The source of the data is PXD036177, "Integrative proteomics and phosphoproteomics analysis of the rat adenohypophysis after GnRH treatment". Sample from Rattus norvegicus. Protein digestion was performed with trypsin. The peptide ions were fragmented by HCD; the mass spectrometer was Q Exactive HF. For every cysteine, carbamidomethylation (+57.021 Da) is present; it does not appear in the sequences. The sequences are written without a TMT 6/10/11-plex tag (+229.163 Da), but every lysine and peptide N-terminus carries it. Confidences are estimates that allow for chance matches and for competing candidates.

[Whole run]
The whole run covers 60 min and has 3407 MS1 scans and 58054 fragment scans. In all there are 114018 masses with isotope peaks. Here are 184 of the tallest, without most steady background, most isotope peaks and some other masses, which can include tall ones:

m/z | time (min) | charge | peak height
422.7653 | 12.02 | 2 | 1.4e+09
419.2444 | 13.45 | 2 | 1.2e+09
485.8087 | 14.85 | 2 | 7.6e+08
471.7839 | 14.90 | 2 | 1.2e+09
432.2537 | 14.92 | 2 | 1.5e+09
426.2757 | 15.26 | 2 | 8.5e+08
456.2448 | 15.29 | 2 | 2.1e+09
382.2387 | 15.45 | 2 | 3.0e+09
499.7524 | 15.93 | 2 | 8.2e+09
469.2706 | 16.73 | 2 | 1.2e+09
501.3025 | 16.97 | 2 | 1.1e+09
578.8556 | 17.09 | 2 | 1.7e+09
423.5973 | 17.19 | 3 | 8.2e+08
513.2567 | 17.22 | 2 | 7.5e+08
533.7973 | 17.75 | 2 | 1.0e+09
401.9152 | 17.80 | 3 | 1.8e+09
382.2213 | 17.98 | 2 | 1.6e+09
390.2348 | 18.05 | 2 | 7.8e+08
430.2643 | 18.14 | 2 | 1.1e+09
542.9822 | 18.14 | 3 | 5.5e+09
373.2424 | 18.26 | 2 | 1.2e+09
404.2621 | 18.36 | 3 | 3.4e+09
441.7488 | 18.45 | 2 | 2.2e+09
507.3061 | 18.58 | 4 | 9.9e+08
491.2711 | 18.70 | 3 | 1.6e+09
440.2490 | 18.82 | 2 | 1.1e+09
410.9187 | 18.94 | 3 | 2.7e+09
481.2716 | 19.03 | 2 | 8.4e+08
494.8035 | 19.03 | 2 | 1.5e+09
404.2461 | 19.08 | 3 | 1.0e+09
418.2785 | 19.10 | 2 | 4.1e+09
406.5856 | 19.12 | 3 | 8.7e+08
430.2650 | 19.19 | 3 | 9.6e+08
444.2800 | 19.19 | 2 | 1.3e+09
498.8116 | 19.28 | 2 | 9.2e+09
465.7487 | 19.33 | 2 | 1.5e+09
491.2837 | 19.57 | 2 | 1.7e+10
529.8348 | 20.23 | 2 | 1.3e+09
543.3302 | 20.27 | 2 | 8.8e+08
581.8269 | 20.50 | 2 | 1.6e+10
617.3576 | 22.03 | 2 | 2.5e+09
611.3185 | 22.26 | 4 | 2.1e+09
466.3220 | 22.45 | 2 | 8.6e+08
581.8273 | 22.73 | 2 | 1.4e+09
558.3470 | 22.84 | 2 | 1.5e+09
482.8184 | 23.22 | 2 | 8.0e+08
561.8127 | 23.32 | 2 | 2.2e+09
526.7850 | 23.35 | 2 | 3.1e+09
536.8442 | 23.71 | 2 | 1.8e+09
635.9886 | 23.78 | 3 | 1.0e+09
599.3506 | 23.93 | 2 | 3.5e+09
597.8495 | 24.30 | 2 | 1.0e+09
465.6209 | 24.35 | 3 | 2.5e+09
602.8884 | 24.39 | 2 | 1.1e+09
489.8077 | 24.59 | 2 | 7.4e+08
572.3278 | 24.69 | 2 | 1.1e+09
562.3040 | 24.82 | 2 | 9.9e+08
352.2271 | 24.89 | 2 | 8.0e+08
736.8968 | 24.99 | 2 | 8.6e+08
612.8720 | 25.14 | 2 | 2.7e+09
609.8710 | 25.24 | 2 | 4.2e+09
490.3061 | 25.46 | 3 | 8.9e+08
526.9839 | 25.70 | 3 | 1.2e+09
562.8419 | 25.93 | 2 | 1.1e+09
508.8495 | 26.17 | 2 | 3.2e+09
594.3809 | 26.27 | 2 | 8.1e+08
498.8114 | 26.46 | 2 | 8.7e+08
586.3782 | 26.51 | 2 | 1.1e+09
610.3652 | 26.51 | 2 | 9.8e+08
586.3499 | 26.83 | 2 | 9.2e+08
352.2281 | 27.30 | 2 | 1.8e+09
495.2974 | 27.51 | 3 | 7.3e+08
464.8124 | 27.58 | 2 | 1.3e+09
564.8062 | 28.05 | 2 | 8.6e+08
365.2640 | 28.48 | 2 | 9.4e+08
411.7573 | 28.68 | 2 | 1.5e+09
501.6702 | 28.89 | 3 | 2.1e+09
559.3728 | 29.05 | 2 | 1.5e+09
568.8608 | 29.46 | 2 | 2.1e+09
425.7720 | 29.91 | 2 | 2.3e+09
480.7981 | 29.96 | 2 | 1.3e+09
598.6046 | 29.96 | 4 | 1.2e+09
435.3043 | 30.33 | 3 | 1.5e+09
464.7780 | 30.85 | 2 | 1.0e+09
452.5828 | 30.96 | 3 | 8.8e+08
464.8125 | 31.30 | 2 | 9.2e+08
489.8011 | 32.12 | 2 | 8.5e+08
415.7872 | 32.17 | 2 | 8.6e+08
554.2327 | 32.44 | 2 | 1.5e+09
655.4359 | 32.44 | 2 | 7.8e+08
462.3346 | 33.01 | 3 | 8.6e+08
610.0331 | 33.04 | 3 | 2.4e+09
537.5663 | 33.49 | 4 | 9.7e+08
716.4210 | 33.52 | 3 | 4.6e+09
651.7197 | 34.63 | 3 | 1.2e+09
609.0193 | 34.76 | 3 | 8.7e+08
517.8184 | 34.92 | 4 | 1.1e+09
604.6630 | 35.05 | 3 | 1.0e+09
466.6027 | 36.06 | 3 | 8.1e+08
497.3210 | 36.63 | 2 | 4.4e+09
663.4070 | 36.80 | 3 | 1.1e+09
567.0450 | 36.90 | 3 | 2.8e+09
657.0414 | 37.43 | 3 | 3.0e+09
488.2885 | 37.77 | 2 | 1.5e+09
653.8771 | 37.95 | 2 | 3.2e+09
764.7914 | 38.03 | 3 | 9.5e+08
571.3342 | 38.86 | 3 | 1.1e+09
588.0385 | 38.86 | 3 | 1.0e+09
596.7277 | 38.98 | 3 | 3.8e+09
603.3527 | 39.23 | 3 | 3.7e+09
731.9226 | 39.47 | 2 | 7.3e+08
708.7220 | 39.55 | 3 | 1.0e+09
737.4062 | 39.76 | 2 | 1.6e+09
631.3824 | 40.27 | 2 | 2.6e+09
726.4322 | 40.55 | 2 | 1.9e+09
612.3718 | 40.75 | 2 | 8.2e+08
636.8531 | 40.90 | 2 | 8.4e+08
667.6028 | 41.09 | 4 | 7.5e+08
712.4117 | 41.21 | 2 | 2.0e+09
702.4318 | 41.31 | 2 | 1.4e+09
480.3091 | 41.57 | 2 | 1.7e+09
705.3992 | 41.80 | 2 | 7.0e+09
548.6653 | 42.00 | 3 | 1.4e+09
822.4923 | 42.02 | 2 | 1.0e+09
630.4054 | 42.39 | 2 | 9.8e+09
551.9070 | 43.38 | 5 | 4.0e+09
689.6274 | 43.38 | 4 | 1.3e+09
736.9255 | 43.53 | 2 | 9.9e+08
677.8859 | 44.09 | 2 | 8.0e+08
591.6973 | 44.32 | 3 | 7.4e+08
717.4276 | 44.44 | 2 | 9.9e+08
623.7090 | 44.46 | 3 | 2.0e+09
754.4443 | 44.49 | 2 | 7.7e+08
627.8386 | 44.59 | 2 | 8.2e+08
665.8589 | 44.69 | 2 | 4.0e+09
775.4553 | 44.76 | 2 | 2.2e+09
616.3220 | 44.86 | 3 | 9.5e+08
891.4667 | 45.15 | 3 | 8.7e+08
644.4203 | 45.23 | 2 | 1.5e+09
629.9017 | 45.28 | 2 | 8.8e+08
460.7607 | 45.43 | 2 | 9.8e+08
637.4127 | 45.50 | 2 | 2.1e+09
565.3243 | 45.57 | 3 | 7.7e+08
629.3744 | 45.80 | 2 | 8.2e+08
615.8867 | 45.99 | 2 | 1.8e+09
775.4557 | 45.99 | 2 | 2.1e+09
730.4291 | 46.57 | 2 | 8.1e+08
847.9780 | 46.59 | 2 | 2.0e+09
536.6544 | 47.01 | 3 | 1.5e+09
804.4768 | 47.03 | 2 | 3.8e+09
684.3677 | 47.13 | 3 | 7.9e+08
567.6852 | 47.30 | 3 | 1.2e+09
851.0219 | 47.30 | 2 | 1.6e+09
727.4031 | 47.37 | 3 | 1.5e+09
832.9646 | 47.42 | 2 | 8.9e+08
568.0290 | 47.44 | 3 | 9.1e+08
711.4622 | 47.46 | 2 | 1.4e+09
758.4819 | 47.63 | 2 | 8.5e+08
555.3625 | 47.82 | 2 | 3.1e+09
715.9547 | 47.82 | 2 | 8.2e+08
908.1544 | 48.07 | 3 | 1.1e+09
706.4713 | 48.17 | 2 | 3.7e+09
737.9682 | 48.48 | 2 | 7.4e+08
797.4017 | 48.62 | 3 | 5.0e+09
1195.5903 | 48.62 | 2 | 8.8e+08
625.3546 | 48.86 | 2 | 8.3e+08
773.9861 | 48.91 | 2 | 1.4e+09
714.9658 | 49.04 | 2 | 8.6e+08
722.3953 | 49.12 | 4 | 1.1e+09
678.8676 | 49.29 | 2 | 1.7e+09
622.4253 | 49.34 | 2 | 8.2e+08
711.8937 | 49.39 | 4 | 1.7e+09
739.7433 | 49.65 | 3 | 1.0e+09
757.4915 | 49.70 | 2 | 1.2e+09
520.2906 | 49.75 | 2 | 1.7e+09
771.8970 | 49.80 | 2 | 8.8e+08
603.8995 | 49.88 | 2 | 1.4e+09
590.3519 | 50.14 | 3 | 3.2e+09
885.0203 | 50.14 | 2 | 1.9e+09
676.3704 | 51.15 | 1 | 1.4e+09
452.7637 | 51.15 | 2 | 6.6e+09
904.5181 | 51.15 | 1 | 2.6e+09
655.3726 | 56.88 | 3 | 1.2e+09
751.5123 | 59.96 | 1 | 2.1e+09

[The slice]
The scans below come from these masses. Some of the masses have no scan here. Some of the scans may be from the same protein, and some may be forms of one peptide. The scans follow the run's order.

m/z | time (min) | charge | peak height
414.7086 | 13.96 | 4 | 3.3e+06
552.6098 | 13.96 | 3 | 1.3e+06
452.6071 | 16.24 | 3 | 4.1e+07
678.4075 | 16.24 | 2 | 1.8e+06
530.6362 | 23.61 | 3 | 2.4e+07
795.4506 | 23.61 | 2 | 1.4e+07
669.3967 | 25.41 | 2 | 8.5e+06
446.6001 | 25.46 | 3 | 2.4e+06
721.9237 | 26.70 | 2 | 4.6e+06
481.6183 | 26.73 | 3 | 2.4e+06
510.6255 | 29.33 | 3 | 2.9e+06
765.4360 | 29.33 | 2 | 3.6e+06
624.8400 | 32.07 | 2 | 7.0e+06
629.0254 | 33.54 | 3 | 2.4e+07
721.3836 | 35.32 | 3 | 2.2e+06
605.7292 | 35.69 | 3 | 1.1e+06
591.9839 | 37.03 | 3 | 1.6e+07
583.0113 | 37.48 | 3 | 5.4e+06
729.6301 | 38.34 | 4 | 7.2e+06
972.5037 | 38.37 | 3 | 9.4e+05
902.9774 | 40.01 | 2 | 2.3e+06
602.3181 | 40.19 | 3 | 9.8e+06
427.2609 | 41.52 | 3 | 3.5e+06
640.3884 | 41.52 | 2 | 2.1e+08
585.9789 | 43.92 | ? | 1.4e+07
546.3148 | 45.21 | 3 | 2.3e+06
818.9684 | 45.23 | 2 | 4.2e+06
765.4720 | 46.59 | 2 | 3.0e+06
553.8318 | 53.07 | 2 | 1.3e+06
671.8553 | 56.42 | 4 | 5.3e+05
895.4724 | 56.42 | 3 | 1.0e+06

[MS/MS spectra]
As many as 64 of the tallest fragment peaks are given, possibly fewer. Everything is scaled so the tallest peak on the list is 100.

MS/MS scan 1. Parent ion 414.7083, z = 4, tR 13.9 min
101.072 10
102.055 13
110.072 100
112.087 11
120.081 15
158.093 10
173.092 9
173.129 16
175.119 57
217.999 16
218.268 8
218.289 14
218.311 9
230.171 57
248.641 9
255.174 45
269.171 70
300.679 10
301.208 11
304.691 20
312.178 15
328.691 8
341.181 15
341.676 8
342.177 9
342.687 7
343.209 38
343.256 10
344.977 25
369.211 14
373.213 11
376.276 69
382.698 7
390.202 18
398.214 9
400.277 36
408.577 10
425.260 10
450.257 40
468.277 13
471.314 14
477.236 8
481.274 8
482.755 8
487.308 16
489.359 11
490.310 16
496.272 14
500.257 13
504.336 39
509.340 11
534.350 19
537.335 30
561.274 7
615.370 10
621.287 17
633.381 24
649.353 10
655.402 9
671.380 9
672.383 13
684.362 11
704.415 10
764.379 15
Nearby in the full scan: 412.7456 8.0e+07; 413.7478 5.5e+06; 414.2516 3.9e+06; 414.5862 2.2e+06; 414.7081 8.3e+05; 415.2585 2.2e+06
Hits:
#1 CSSGASLDSHLHR - confident, 99%
Protein: Small G protein signaling modulator 1 (Sgsm1, A0A8I6A6E1)
Marked peaks:
immonium H: 110.07
immonium R-17: 112.09
y1-17: 158.09
y1: 175.12
cleaved tag: 230.17
y2: 312.18
y6(2+): 382.70
b1: 390.20
y3: 425.26
b2: 477.24
y8(2+): 482.76
b4: 621.29
y5: 649.35
y6: 764.38

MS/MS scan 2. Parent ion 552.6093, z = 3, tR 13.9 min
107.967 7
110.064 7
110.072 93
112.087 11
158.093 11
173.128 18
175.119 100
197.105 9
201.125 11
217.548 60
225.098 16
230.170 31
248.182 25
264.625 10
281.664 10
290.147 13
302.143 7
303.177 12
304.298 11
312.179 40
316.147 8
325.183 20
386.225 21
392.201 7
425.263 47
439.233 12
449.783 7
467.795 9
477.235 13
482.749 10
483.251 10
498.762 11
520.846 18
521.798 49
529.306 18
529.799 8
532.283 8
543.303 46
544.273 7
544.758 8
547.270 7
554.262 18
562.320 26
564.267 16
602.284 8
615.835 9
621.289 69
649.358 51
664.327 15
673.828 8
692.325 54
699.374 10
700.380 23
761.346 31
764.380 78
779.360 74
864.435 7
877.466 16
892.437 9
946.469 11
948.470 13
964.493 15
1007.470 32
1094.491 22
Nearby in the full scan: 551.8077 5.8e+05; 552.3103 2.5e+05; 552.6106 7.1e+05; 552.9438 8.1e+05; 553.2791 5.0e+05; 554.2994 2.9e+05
Same neutral mass as scan 1, in a different charge state and at about the same time. The peaks in common include that scan's b2, b4, y1, y2, y3, y5, y6 and y8(2+).
Hits:
#1 CSSGASLDSHLHR - confident, 99%
Protein: Small G protein signaling modulator 1 (Sgsm1, A0A8I6A6E1)
Marked peaks:
immonium H: 110.07
immonium R-17: 112.09
y1-17: 158.09
internal-SL-28: 173.13
y1: 175.12
internal-SH-28: 197.11
internal-SL: 201.13
internal-SH: 225.10
cleaved tag: 230.17
y4(2+): 281.66
y2: 312.18
y5(2+): 325.18
y3: 425.26
y7(2+): 439.23
b2: 477.24
y8(2+): 482.75
y8(2+) iso1: 483.25
y4: 562.32
b3: 564.27
b4: 621.29
y5: 649.36
a5: 664.33
b5: 692.33
b6-18: 761.35
y6: 764.38
b6: 779.36
y7: 877.47
b7: 892.44
y8: 964.49
b8: 1007.47
b9: 1094.49

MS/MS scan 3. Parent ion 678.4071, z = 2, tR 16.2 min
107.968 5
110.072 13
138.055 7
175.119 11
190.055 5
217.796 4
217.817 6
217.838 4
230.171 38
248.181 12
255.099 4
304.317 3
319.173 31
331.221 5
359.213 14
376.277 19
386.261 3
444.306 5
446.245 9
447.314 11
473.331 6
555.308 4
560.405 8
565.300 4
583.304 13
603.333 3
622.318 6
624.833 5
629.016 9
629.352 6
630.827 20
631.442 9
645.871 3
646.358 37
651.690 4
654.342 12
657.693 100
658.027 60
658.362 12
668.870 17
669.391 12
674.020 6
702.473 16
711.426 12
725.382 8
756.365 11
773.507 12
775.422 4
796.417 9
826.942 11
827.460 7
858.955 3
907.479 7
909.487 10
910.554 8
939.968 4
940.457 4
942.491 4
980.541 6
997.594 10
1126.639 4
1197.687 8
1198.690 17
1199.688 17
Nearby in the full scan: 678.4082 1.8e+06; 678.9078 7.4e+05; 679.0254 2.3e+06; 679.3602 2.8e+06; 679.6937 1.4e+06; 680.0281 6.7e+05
Hits:
#1 ESHAAALAK - confident, 99%
Protein: Small G protein signaling modulator 1 (Sgsm1, A0A8I6A6E1)
Marked peaks:
immonium H: 110.07
cleaved tag: 230.17
a1: 331.22
b1: 359.21
y1: 376.28
b2: 446.25
y2: 447.31
a3: 555.31
y3: 560.41
b3-18: 565.30
b3: 583.30
y4: 631.44
b4: 654.34
y5: 702.47
b5: 725.38
y6: 773.51
b6: 796.42
b8: 980.54
y8: 997.59

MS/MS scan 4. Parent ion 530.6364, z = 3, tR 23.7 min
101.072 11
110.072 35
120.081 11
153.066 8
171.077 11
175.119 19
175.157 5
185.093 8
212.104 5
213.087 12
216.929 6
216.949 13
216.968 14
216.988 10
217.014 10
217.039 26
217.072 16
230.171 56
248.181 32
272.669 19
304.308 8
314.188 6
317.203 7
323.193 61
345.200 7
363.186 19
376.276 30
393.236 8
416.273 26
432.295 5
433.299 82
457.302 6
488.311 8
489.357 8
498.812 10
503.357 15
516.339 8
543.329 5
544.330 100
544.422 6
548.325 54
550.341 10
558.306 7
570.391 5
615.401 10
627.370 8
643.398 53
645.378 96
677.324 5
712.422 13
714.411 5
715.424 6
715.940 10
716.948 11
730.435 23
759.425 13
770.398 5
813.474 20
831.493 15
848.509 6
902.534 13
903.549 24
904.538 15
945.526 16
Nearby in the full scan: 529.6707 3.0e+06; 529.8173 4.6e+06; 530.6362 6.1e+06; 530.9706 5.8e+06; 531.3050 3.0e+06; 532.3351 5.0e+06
Hits:
#1 SVQVSTNPDGK - confident, 99%
Protein: Elongator complex protein 1 (Elp1, Q8VHU4)
Marked peaks:
immonium Q: 101.07
internal-PD-28: 185.09
internal-NP: 212.10
internal-PD: 213.09
cleaved tag: 230.17
y4-18(2+): 314.19
b1: 317.20
y4(2+): 323.19
y1: 376.28
b2: 416.27
y2: 433.30
a3: 516.34
b3: 544.33
y3: 548.33
a4: 615.40
y4-18: 627.37
b4: 643.40
y4: 645.38
b5-18: 712.42
b5: 730.44
y5: 759.43
b6-18: 813.47
b7: 945.53

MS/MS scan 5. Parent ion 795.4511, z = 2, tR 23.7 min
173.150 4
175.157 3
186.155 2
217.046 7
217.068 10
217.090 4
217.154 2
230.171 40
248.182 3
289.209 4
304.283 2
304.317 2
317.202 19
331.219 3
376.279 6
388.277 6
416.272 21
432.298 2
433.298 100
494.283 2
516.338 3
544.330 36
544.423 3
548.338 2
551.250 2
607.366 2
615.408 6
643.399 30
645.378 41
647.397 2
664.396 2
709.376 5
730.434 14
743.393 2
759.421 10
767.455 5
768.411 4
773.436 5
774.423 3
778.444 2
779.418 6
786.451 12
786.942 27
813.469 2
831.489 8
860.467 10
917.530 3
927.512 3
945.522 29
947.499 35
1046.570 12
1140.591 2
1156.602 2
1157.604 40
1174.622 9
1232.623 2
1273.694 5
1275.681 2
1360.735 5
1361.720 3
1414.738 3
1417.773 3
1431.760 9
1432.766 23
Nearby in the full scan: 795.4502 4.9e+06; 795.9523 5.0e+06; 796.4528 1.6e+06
The same neutral mass as scan 4, at another charge and at about the same time. Shared peaks include scan 4's b3, b4, b5, b7, y1, y2, y4 and y5.
Hits:
#1 SVQVSTNPDGK - confident, 99%
Protein: Elongator complex protein 1 (Elp1, Q8VHU4)
Marked peaks:
cleaved tag: 230.17
a1: 289.21
b1: 317.20
y1: 376.28
a2: 388.28
b2: 416.27
y2: 433.30
a3: 516.34
b3: 544.33
a4: 615.41
b4: 643.40
y4: 645.38
b5: 730.43
y5: 759.42
prec-18(2+): 786.45
prec-17(2+): 786.94
b6-18: 813.47
y6: 860.47
a7: 917.53
b7-18: 927.51
b7: 945.52
y7: 947.50
y8: 1046.57
b9: 1157.60
y9: 1174.62
y10: 1273.69

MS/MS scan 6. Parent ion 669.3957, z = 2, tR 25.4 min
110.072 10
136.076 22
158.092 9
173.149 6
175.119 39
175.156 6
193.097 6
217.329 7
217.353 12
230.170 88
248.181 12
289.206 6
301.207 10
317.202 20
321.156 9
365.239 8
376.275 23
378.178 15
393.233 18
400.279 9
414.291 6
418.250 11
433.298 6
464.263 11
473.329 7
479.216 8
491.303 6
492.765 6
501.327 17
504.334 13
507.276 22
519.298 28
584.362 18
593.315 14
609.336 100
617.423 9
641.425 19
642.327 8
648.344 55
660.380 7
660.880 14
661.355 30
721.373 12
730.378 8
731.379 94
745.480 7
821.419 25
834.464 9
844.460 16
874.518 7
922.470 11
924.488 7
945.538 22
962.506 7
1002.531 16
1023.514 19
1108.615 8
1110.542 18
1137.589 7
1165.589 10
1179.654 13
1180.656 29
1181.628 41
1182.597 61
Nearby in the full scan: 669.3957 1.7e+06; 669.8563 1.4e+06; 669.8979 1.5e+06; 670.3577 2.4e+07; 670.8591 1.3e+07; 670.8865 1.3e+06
Hits:
#1 YAEQIQK - confident, 99%
Protein: BLOC-1-related complex subunit 5 (Borcs5, F7EXS9)
Marked peaks:
immonium Y: 136.08
cleaved tag: 230.17
a1: 365.24
y1: 376.28
b1: 393.23
b2: 464.26
y2: 504.33
b3: 593.32
y3: 617.42
prec-18(2+): 660.38
prec-17(2+): 660.88
b4: 721.37
y4: 745.48
b5: 834.46
y5: 874.52
y6: 945.54
b6: 962.51

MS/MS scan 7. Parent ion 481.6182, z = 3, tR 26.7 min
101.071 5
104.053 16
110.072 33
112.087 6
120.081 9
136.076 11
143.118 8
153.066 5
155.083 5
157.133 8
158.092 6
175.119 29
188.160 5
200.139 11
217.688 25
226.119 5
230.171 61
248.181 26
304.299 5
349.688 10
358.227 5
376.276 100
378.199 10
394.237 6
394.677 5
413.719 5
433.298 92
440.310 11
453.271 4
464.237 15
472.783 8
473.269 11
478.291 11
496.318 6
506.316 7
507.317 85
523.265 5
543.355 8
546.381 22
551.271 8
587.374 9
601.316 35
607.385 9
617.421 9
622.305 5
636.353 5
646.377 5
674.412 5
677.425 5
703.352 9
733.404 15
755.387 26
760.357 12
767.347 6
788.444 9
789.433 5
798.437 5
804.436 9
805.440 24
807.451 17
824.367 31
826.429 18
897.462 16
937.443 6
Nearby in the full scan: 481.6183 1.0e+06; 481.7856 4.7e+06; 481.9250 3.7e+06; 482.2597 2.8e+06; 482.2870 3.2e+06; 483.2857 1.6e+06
Hits:
#1 QQDPGAALGK - confident, 99%
Protein: Acyl-CoA synthetase short-chain family member 3, mitochondrial (Acss3, A0A0G2K047)
Marked peaks:
immonium Q: 101.07
internal-PGA: 226.12
cleaved tag: 230.17
b1: 358.23
y1: 376.28
y2: 433.30
y3: 546.38
b3: 601.32
y4: 617.42
b5: 755.39
b6: 826.43
b7: 897.46
Likely co-fragmented peptide: SM(+15.99)STDGLMK, charge 3, m/z 481.93; its peaks: b2 464.24, y2 507.32, b3 551.27, y4 677.43, b5 767.35, b6 824.37

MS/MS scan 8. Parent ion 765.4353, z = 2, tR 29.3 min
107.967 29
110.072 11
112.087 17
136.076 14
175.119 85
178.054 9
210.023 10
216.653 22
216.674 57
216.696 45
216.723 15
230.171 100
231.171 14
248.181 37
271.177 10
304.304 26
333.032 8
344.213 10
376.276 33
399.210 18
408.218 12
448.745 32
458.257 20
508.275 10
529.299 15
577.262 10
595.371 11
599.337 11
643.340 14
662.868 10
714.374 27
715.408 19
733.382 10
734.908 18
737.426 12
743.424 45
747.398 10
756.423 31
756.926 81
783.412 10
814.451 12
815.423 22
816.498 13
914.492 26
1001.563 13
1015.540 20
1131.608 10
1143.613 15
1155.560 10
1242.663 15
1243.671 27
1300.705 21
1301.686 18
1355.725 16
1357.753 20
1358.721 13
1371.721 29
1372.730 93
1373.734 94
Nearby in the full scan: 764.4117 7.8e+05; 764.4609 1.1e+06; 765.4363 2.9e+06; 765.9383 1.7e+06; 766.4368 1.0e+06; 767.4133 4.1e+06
Hits:
#1 GGNANATVTQVLR - confident, 99%
Protein: Ribosome production factor 2 homolog (Rpf2, A0A8I6AJR1)
Marked peaks:
immonium R-17: 112.09
y1: 175.12
cleaved tag: 230.17
y2-17: 271.18
b2: 344.21
b3: 458.26
b4: 529.30
b5: 643.34
b6: 714.37
prec-18(2+): 756.42
prec-17(2+): 756.93
b7: 815.42
y7: 816.50
b8: 914.49
y9: 1001.56
b9: 1015.54
b10: 1143.61
b11: 1242.66
y12: 1243.67
b12: 1355.73

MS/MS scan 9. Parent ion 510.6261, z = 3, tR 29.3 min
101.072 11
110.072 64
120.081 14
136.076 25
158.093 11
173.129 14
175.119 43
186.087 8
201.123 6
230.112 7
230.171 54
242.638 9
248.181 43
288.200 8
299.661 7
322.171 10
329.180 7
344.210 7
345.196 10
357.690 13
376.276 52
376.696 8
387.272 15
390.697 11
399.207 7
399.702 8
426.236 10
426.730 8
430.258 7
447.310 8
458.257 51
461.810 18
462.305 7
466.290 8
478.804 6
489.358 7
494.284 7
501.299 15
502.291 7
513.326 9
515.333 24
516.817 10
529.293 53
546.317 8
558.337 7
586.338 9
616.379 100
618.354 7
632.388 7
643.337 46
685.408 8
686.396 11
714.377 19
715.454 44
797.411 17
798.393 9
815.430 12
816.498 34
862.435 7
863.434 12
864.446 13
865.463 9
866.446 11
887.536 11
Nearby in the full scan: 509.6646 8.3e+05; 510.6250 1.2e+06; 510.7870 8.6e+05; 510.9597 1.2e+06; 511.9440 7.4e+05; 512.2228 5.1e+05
The same neutral mass as scan 8, in a different charge state and at about the same time. Shared peaks include that scan's b2, b3, b4, b5, b6, b7, y1 and y7.
Hits:
#1 GGNANATVTQVLR - confident, 99%
Protein: Ribosome production factor 2 homolog (Rpf2, A0A8I6AJR1)
Marked peaks:
immonium Q: 101.07
y1-17: 158.09
internal-TV-28: 173.13
y1: 175.12
internal-NA: 186.09
internal-TV: 201.12
internal-TQ: 230.11
cleaved tag: 230.17
y2: 288.20
internal-VTQ: 329.18
b2: 344.21
y3: 387.27
a3: 430.26
b3: 458.26
y9(2+): 501.30
y4: 515.33
b4: 529.29
y5: 616.38
b5: 643.34
b6: 714.38
y6: 715.45
b7-18: 797.41
b7-17: 798.39
b7: 815.43
y7: 816.50
y8: 887.54

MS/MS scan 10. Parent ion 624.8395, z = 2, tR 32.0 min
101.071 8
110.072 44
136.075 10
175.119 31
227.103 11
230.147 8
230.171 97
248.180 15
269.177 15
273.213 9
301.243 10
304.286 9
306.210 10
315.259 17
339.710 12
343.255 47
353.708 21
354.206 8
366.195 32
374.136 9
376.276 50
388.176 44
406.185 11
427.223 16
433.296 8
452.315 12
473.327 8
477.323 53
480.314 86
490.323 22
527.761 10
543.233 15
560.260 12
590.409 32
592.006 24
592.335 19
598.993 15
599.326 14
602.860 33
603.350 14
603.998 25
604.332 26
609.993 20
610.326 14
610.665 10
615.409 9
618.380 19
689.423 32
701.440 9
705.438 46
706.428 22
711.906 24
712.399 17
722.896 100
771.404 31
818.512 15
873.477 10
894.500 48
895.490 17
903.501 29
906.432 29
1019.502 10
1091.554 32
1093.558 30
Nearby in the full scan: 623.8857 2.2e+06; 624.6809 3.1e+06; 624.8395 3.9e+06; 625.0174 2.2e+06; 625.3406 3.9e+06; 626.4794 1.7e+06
Hits:
#1 LFQAPCQR - probable, 90%
Protein: Mediator of RNA polymerase II transcription subunit 27 (Med27, A0A8I6A9B1)
Marked peaks:
immonium Q: 101.07
y1: 175.12
cleaved tag: 230.17
a1: 315.26
b1: 343.26
b2: 490.32
y4-17: 543.23
y4: 560.26
b3: 618.38
b4: 689.42
y7: 906.43

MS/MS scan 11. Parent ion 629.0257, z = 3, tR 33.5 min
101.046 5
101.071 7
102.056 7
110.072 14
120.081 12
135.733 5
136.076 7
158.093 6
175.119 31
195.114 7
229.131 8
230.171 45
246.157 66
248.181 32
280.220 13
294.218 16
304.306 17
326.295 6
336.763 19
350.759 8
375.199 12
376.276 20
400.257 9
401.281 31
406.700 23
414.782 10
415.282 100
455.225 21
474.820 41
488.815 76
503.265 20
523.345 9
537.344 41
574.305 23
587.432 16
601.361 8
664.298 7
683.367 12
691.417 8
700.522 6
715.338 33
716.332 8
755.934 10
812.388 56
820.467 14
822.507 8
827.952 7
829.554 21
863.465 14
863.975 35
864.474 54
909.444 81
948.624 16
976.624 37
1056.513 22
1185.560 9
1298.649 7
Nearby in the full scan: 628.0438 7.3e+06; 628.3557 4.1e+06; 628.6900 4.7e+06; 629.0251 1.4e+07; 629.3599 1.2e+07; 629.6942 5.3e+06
Hits:
#1 KIEFPPPNEEAR - confident, 99%
Protein: 26S proteasome regulatory subunit 8 (Psmc5, P62198)
Marked peaks:
immonium E: 102.06
immonium F: 120.08
y1-17: 158.09
y1: 175.12
internal-PP: 195.11
y2-17: 229.13
cleaved tag: 230.17
y2: 246.16
b1(2+): 294.22
b2(2+): 350.76
y3: 375.20
y7(2+): 406.70
b3(2+): 415.28
y8(2+): 455.23
b4(2+): 488.82
b5(2+): 537.34
b1: 587.43
internal-PPPNEE: 664.30
b8(2+): 691.42
b2: 700.52
y6: 715.34
b9(2+): 755.93
y7: 812.39
b10(2+): 820.47
b3: 829.55
y8: 909.44
a4: 948.62
b4: 976.62
y9: 1056.51
y10: 1185.56
y11: 1298.65

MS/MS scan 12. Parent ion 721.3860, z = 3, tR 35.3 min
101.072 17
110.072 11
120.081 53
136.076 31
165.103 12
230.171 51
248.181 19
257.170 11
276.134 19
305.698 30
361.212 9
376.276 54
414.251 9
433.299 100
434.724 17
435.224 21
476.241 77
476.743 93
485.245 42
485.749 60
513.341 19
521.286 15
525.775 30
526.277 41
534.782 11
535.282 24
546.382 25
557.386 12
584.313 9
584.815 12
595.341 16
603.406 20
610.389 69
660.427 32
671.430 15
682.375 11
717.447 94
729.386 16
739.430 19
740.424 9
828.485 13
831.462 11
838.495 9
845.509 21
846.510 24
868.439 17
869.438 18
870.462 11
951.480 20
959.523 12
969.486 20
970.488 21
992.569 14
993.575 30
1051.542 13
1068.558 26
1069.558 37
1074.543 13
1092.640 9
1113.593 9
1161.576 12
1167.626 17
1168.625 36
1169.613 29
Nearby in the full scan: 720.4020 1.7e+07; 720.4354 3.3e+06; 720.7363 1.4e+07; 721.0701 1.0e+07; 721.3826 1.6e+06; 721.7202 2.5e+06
Hits:
#1 LTLNCQN(+0.98)SYVEPHK - probable, 95%
Protein: SPG21 abhydrolase domain containing, maspardin (Spg21, A0A0G2JW14)
Marked peaks:
immonium Q: 101.07
immonium H: 110.07
immonium Y: 136.08
cleaved tag: 230.17
y2(2+): 257.17
y3(2+): 305.70
y4-18(2+): 361.21
y1: 376.28
y2: 513.34
b3: 557.39
y3: 610.39
b4: 671.43
y4: 739.43
b5: 831.46
y5: 838.50
b6: 959.52
b7: 1074.54
b8: 1161.58

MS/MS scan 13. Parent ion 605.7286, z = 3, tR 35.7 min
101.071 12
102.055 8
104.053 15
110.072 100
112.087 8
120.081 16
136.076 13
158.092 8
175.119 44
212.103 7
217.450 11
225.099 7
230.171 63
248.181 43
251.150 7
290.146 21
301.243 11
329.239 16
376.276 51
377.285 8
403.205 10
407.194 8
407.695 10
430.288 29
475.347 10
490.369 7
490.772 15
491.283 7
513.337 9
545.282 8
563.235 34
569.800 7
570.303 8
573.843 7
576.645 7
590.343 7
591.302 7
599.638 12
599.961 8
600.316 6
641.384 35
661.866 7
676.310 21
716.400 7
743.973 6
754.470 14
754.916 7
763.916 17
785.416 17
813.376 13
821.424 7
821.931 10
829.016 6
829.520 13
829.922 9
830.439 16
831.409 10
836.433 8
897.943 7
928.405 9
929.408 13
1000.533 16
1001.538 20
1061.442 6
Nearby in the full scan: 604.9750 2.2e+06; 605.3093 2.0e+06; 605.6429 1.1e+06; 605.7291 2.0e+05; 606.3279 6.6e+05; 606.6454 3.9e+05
Hits: no confident match
Several fragments fit a peptide of similar m/z: VTPNLMDHLCGNGR, charge 3, m/z 604.97; its peaks: y1 175.12, y4 403.21, b2 430.29, y5 563.24, b4 641.38, b5 754.47, y7 813.38, y8 928.41, b7 1000.53

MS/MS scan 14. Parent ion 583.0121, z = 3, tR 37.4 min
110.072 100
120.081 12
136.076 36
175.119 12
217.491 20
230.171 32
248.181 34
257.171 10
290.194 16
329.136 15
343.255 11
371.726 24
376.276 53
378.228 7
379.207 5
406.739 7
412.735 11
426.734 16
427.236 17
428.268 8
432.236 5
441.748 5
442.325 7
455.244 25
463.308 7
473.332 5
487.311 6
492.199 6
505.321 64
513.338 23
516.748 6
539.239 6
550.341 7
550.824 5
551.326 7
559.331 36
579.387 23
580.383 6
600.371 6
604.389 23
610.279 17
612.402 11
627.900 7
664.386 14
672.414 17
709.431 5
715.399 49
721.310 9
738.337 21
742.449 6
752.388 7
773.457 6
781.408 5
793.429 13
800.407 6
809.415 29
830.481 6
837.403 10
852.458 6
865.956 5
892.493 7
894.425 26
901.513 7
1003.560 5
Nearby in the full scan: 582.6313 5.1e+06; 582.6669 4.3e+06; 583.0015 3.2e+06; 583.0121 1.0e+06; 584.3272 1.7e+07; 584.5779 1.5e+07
Hits:
#1 IVHYLVENSSK - confident, 99%
Protein: Small G protein signaling modulator 1 (Sgsm1, A0A8I6A6E1)
Marked peaks:
immonium H: 110.07
immonium Y: 136.08
cleaved tag: 230.17
b3(2+): 290.19
b1: 343.26
b4(2+): 371.73
y1: 376.28
b5(2+): 428.27
b2: 442.33
y2: 463.31
y3: 550.34
b3: 579.39
y4: 664.39
b4: 742.45
y5: 793.43
y6: 892.49
Likely co-fragmented peptide: LWADHGVQACFGR, charge 3, m/z 582.63; its peaks: y1 175.12, y3 379.21, y4 539.24, b3 600.37, y5 610.28, b4 715.40, y6 738.34, y7 837.40, b5 852.46, y8 894.43

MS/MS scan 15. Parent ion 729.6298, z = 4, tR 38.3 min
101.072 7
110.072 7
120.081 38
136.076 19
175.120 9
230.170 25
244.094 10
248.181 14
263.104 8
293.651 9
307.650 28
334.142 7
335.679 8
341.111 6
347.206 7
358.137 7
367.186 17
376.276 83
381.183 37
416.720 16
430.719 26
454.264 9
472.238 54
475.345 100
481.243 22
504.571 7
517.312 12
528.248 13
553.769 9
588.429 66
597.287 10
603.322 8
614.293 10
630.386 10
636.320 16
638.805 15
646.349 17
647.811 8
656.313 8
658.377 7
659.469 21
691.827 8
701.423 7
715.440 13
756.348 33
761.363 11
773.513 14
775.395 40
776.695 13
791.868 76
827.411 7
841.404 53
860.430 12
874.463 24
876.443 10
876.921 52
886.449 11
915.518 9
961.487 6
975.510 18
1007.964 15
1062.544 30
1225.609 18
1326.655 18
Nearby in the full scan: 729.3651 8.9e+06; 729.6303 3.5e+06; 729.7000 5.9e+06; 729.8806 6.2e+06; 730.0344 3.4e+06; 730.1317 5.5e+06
Hits:
#1 YQDHLHQCAEAVAFDQNALVK - confident, 99%
Protein: BLOC-1-related complex subunit 5 (Borcs5, F7EXS9)
Marked peaks:
immonium Q: 101.07
immonium H: 110.07
immonium F: 120.08
immonium Y: 136.08
cleaved tag: 230.17
internal-QD: 244.09
internal-FD: 263.10
internal-AFD: 334.14
internal-DQN: 358.14
y1: 376.28
y2: 475.35
b10(3+): 504.57
b11(3+): 528.25
y3: 588.43
b3: 636.32
b8(2+): 656.31
y10-18(2+): 658.38
y4: 659.47
b9(2+): 691.83
b10(2+): 756.35
y5: 773.51
b18(3+): 776.70
b11(2+): 791.87
b12(2+): 841.40
b13(2+): 876.92
b15(2+): 1007.96

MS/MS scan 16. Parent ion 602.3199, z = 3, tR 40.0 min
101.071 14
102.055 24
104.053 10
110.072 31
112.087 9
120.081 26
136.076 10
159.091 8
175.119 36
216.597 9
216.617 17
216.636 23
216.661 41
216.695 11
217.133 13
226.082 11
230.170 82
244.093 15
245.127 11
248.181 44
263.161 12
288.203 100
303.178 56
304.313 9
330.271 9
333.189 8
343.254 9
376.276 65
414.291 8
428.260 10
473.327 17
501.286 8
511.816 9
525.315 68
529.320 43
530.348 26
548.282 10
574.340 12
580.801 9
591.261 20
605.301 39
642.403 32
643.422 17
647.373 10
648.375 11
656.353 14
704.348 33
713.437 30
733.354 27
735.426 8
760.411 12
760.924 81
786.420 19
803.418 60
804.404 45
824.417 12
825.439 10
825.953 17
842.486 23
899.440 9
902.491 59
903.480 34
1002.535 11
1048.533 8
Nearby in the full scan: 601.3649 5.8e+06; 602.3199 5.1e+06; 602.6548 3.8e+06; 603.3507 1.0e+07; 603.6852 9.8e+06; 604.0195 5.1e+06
Hits:
#1 MDDIVVVAQGSQASR - confident, 99%
Protein: BLOC-1-related complex subunit 5 (Borcs5, F7EXS9)
Marked peaks:
immonium Q: 101.07
immonium M: 104.05
immonium R-17: 112.09
y1: 175.12
cleaved tag: 230.17
y2-17: 245.13
y3: 333.19
y5: 548.28
b3: 591.26
y6: 605.30
y13-18(2+): 656.35
b4: 704.35
y7: 733.35
b5: 803.42
y8: 804.40
b6: 902.49
y9: 903.48
y10: 1002.54

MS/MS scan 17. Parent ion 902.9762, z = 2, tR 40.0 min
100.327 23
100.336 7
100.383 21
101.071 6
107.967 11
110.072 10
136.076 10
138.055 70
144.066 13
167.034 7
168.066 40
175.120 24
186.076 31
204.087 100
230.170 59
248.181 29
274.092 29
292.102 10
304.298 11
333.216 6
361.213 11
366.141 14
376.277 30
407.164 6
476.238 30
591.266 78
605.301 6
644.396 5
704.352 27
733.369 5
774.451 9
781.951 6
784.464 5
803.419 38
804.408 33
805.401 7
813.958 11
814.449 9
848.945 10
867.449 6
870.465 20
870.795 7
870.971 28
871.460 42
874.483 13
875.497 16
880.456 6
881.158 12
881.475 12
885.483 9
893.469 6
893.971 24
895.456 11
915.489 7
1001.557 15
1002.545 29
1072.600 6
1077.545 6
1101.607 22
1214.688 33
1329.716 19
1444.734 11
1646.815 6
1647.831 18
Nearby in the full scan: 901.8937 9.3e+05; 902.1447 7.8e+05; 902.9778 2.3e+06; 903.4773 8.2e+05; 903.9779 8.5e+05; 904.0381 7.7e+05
Same neutral mass as scan 16, in a different charge state and at about the same time. Shared peaks include scan 16's b3, b4, b5, y1, y6, y7, y8 and y10.
Hits:
#1 MDDIVVVAQGSQASR - confident, 99%
Protein: BLOC-1-related complex subunit 5 (Borcs5, F7EXS9)
Marked peaks:
immonium Q: 101.07
y1: 175.12
cleaved tag: 230.17
a1: 333.22
b1: 361.21
b2: 476.24
b3: 591.27
y6: 605.30
b4: 704.35
y7: 733.37
b5: 803.42
y8: 804.41
prec-18(2+): 893.97
b7: 1001.56
y10: 1002.55
b8: 1072.60
y11: 1101.61
y12: 1214.69
y13: 1329.72
y14: 1444.73

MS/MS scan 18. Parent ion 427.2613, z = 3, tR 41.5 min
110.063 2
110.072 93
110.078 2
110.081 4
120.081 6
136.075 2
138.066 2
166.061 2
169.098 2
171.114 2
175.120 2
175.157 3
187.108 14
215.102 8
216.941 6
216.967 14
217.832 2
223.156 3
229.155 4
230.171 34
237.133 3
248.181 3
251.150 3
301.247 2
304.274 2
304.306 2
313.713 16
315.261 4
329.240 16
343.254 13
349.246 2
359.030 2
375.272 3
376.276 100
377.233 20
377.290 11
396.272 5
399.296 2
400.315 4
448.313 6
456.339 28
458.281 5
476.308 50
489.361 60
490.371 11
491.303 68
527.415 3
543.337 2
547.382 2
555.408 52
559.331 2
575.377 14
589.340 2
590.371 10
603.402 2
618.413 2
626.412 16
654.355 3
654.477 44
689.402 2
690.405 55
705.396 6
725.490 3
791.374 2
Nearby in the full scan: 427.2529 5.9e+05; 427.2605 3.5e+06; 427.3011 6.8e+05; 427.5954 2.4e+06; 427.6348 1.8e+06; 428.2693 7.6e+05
Hits:
#1 FVVDVDK - confident, 99%
Protein: 26S proteasome regulatory subunit 8 (Psmc5, P62198)
Marked peaks:
immonium F: 120.08
cleaved tag: 230.17
a1: 349.25
y1: 376.28
a2: 448.31
b2: 476.31
y2: 491.30
a3: 547.38
b3: 575.38
y3: 590.37
b4: 690.41
y4: 705.40

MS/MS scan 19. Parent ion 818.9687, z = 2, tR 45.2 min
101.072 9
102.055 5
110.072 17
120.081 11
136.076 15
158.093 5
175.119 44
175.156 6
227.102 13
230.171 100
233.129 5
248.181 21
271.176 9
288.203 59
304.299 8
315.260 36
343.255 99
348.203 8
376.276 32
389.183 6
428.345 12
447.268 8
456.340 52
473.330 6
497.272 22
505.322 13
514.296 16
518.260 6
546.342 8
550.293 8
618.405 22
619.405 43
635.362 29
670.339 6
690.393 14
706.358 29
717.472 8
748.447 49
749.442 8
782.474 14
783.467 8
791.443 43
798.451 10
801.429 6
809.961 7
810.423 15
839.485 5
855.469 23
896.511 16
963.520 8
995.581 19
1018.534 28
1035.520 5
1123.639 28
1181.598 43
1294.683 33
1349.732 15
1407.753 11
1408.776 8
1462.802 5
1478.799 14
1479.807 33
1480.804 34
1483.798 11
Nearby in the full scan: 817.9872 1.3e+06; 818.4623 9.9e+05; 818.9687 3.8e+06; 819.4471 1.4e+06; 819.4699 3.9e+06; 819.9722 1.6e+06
Hits:
#1 LIYYGGVQPEIR - confident, 99%
Protein: Small G protein signaling modulator 1 (Sgsm1, A0A8I6A6E1)
Marked peaks:
immonium Q: 101.07
immonium E: 102.06
immonium Y: 136.08
y1-17: 158.09
y1: 175.12
internal-PE: 227.10
cleaved tag: 230.17
y2-17: 271.18
y2: 288.20
a1: 315.26
b1: 343.26
a2: 428.35
b2: 456.34
y4-17: 497.27
y4: 514.30
b3: 619.41
b4: 782.47
y7: 798.45
prec-18(2+): 809.96
b5: 839.49
y8: 855.47
b6: 896.51
b7: 995.58
y9: 1018.53
b8: 1123.64
y10: 1181.60
y11: 1294.68
b10: 1349.73

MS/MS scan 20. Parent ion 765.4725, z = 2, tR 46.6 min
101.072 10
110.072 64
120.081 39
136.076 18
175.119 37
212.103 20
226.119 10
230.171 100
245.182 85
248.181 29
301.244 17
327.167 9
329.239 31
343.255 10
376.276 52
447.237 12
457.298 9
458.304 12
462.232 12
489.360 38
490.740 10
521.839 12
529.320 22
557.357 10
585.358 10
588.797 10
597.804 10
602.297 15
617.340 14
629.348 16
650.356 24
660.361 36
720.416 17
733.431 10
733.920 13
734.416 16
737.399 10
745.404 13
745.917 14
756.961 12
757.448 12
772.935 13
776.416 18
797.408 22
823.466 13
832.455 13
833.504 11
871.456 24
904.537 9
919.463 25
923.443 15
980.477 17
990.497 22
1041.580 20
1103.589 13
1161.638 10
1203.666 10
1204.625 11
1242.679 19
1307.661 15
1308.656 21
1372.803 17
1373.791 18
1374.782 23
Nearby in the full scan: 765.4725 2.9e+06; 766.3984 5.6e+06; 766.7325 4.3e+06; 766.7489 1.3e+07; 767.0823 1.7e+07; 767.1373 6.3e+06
Hits:
#1 VQQLVEDIK - confident, 99%
Protein: Endothelin-converting enzyme-like 1 (Ecel1, Q9JHL3)
Marked peaks:
immonium Q: 101.07
cleaved tag: 230.17
a1: 301.24
b1: 329.24
y1: 376.28
b2: 457.30
y2: 489.36
a3: 557.36
b3: 585.36
y4: 733.43
prec-17(2+): 756.96
b7: 1041.58
Likely co-fragmented peptide: LGNDFM(+15.99)GLTLASSQAVSNAR, charge 3, m/z 766.40; its peaks: y1 175.12, y6 617.34, b4 629.35, b5 776.42, y9 919.46, b7 980.48, y10 990.50, y11 1103.59, y12 1204.63

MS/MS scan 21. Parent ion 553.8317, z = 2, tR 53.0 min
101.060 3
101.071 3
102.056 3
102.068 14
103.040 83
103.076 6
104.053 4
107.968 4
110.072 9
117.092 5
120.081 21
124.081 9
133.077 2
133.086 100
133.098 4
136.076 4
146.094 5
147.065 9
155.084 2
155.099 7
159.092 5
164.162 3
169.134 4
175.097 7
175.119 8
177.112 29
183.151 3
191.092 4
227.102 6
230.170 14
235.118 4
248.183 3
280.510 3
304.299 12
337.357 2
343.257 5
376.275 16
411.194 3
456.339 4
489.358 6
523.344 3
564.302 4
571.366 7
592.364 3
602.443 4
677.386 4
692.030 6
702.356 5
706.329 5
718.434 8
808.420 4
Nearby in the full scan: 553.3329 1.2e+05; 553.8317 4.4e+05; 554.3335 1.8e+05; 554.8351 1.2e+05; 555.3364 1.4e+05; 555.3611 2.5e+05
Hits: unidentified

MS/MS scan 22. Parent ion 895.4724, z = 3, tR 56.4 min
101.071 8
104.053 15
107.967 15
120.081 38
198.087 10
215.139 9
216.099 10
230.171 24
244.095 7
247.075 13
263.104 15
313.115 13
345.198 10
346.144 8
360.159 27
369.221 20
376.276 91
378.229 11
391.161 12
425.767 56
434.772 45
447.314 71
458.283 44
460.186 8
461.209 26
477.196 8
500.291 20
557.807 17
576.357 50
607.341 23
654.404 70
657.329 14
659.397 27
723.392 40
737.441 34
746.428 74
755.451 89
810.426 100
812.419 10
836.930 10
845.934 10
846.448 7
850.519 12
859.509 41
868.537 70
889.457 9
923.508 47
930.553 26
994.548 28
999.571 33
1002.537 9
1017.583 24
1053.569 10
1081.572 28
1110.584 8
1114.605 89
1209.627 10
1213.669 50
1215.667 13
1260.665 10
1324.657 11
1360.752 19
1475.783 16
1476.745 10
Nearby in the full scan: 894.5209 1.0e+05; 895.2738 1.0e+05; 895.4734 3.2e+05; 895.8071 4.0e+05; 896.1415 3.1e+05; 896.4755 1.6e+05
Hits:
#1 DIPVTIMDVFDQSALSM(+15.99)EAK - confident, 99%
Protein: SPG21 abhydrolase domain containing, maspardin (Spg21, A0A0G2JW14)
Marked peaks:
immonium Q: 101.07
immonium M: 104.05
immonium F: 120.08
internal-QS-18: 198.09
internal-TI: 215.14
internal-QS: 216.10
cleaved tag: 230.17
internal-DQ: 244.10
internal-MD: 247.08
internal-FD: 263.10
b1: 345.20
internal-MDV: 346.14
internal-IMD: 360.16
y1: 376.28
internal-FDQ: 391.16
y2: 447.31
b2: 458.28
internal-TIMD: 461.21
internal-DVFD: 477.20
y3: 576.36
b4: 654.40
internal-PVTIMD: 657.33
y4-64: 659.40
y4: 723.39
b5-18: 737.44
y5-64: 746.43
b5: 755.45
y5: 810.43
b6-18: 850.52
y6-64: 859.51
b6: 868.54
y6: 923.51
y7-64: 930.55
y7: 994.55
b7: 999.57
y8-64: 1017.58
y8: 1081.57
b8: 1114.61
y9: 1209.63
b9: 1213.67
y10-64: 1260.67
y10: 1324.66
b10: 1360.75

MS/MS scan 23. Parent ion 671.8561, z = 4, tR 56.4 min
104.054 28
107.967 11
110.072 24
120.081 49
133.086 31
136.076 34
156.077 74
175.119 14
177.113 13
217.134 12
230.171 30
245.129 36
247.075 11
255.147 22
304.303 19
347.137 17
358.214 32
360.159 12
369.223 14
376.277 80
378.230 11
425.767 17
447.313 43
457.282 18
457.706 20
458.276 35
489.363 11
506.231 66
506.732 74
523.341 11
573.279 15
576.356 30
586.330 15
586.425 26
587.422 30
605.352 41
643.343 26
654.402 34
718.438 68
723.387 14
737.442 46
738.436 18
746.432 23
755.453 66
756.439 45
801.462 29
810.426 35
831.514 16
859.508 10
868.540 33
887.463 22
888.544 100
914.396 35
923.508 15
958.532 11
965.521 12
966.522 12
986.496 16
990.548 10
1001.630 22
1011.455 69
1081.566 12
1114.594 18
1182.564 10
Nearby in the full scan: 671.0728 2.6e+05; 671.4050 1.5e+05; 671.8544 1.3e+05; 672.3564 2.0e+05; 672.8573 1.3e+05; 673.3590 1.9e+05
Same neutral mass as scan 22, in a different charge state and at about the same time. Recurring here: that scan's b8, y1, y2, y3, y4, y5, y6 and y8.
Hits:
#1 DIPVTIMDVFDQSALSM(+15.99)EAK - confident, 99%
Protein: SPG21 abhydrolase domain containing, maspardin (Spg21, A0A0G2JW14)
Marked peaks:
immonium M: 104.05
immonium F: 120.08
cleaved tag: 230.17
internal-IMD: 360.16
y1: 376.28
y2: 447.31
b2: 458.28
y3: 576.36
b4: 654.40
y4: 723.39
b5-18: 737.44
b5: 755.45
y5: 810.43
y6-64: 859.51
b6: 868.54
y6: 923.51
y8: 1081.57
b8: 1114.59
Likely co-fragmented peptide: IFDLIGLPPEDDWPR, charge 3, m/z 671.36; its peaks: y1 175.12, y4 573.28, b3 605.35, b4 718.44, b5 831.51, b6 888.54, y7 914.40, b7 1001.63, y8 1011.46

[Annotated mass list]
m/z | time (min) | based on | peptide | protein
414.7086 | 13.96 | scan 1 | CSSGASLDSHLHR | Sgsm1
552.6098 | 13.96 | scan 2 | CSSGASLDSHLHR | Sgsm1
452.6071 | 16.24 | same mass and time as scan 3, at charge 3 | ESHAAALAK | Sgsm1
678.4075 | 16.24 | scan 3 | ESHAAALAK | Sgsm1
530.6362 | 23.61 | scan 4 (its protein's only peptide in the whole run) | SVQVSTNPDGK | Elp1 (rests on one peptide)
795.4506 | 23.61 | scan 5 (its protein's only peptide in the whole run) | SVQVSTNPDGK | Elp1 (rests on one peptide)
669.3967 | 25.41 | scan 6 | YAEQIQK | Borcs5
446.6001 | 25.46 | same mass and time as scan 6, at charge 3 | YAEQIQK | Borcs5
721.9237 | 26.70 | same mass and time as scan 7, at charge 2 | QQDPGAALGK | Acss3
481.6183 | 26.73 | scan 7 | QQDPGAALGK | Acss3
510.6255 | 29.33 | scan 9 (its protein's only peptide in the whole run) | GGNANATVTQVLR | Rpf2 (rests on one peptide)
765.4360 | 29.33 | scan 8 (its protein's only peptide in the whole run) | GGNANATVTQVLR | Rpf2 (rests on one peptide)
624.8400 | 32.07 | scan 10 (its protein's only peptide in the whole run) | LFQAPCQR | Med27 (rests on one peptide)
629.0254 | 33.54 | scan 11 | KIEFPPPNEEAR | Psmc5
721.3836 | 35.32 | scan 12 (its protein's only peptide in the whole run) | LTLNCQN(+0.98)SYVEPHK | Spg21 (rests on one peptide)
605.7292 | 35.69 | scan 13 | unlabelled | -
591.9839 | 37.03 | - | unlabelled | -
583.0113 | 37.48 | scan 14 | IVHYLVENSSK | Sgsm1
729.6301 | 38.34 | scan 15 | YQDHLHQCAEAVAFDQNALVK | Borcs5
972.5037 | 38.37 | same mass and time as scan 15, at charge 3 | YQDHLHQCAEAVAFDQNALVK | Borcs5
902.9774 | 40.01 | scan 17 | MDDIVVVAQGSQASR | Borcs5
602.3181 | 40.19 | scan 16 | MDDIVVVAQGSQASR | Borcs5
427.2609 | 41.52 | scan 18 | FVVDVDK | Psmc5
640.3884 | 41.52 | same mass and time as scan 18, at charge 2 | FVVDVDK | Psmc5
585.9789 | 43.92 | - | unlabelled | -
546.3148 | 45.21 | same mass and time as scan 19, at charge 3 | LIYYGGVQPEIR | Sgsm1
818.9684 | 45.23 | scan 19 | LIYYGGVQPEIR | Sgsm1
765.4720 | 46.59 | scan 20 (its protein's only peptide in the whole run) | VQQLVEDIK | Ecel1 (rests on one peptide)
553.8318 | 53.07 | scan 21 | unlabelled | -
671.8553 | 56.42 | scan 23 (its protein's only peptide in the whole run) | DIPVTIMDVFDQSALSM(+15.99)EAK | Spg21 (rests on one peptide)
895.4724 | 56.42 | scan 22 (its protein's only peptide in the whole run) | DIPVTIMDVFDQSALSM(+15.99)EAK | Spg21 (rests on one peptide)

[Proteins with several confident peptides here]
- Scans 1, 2, 3, 14 and 19: 4 peptides of Small G protein signaling modulator 1 (Sgsm1, A0A8I6A6E1). These scans cover residues 143-153, 612-623 and 674-695 of its 1148 residues.
- Scans 6, 15, 16 and 17: 3 peptides of BLOC-1-related complex subunit 5 (Borcs5, F7EXS9). These scans cover residues 31-45, 96-116 and 142-148 of its 195 residues.
- Scans 11 and 18: 2 peptides of 26S proteasome regulatory subunit 8 (Psmc5, P62198). These scans cover residues 95-101 and 314-325 of its 406 residues.
- Scans 12, 22 and 23: 2 peptides of SPG21 abhydrolase domain containing, maspardin (Spg21, A0A0G2JW14). These scans cover residues 173-186 and 189-208 of its 281 residues.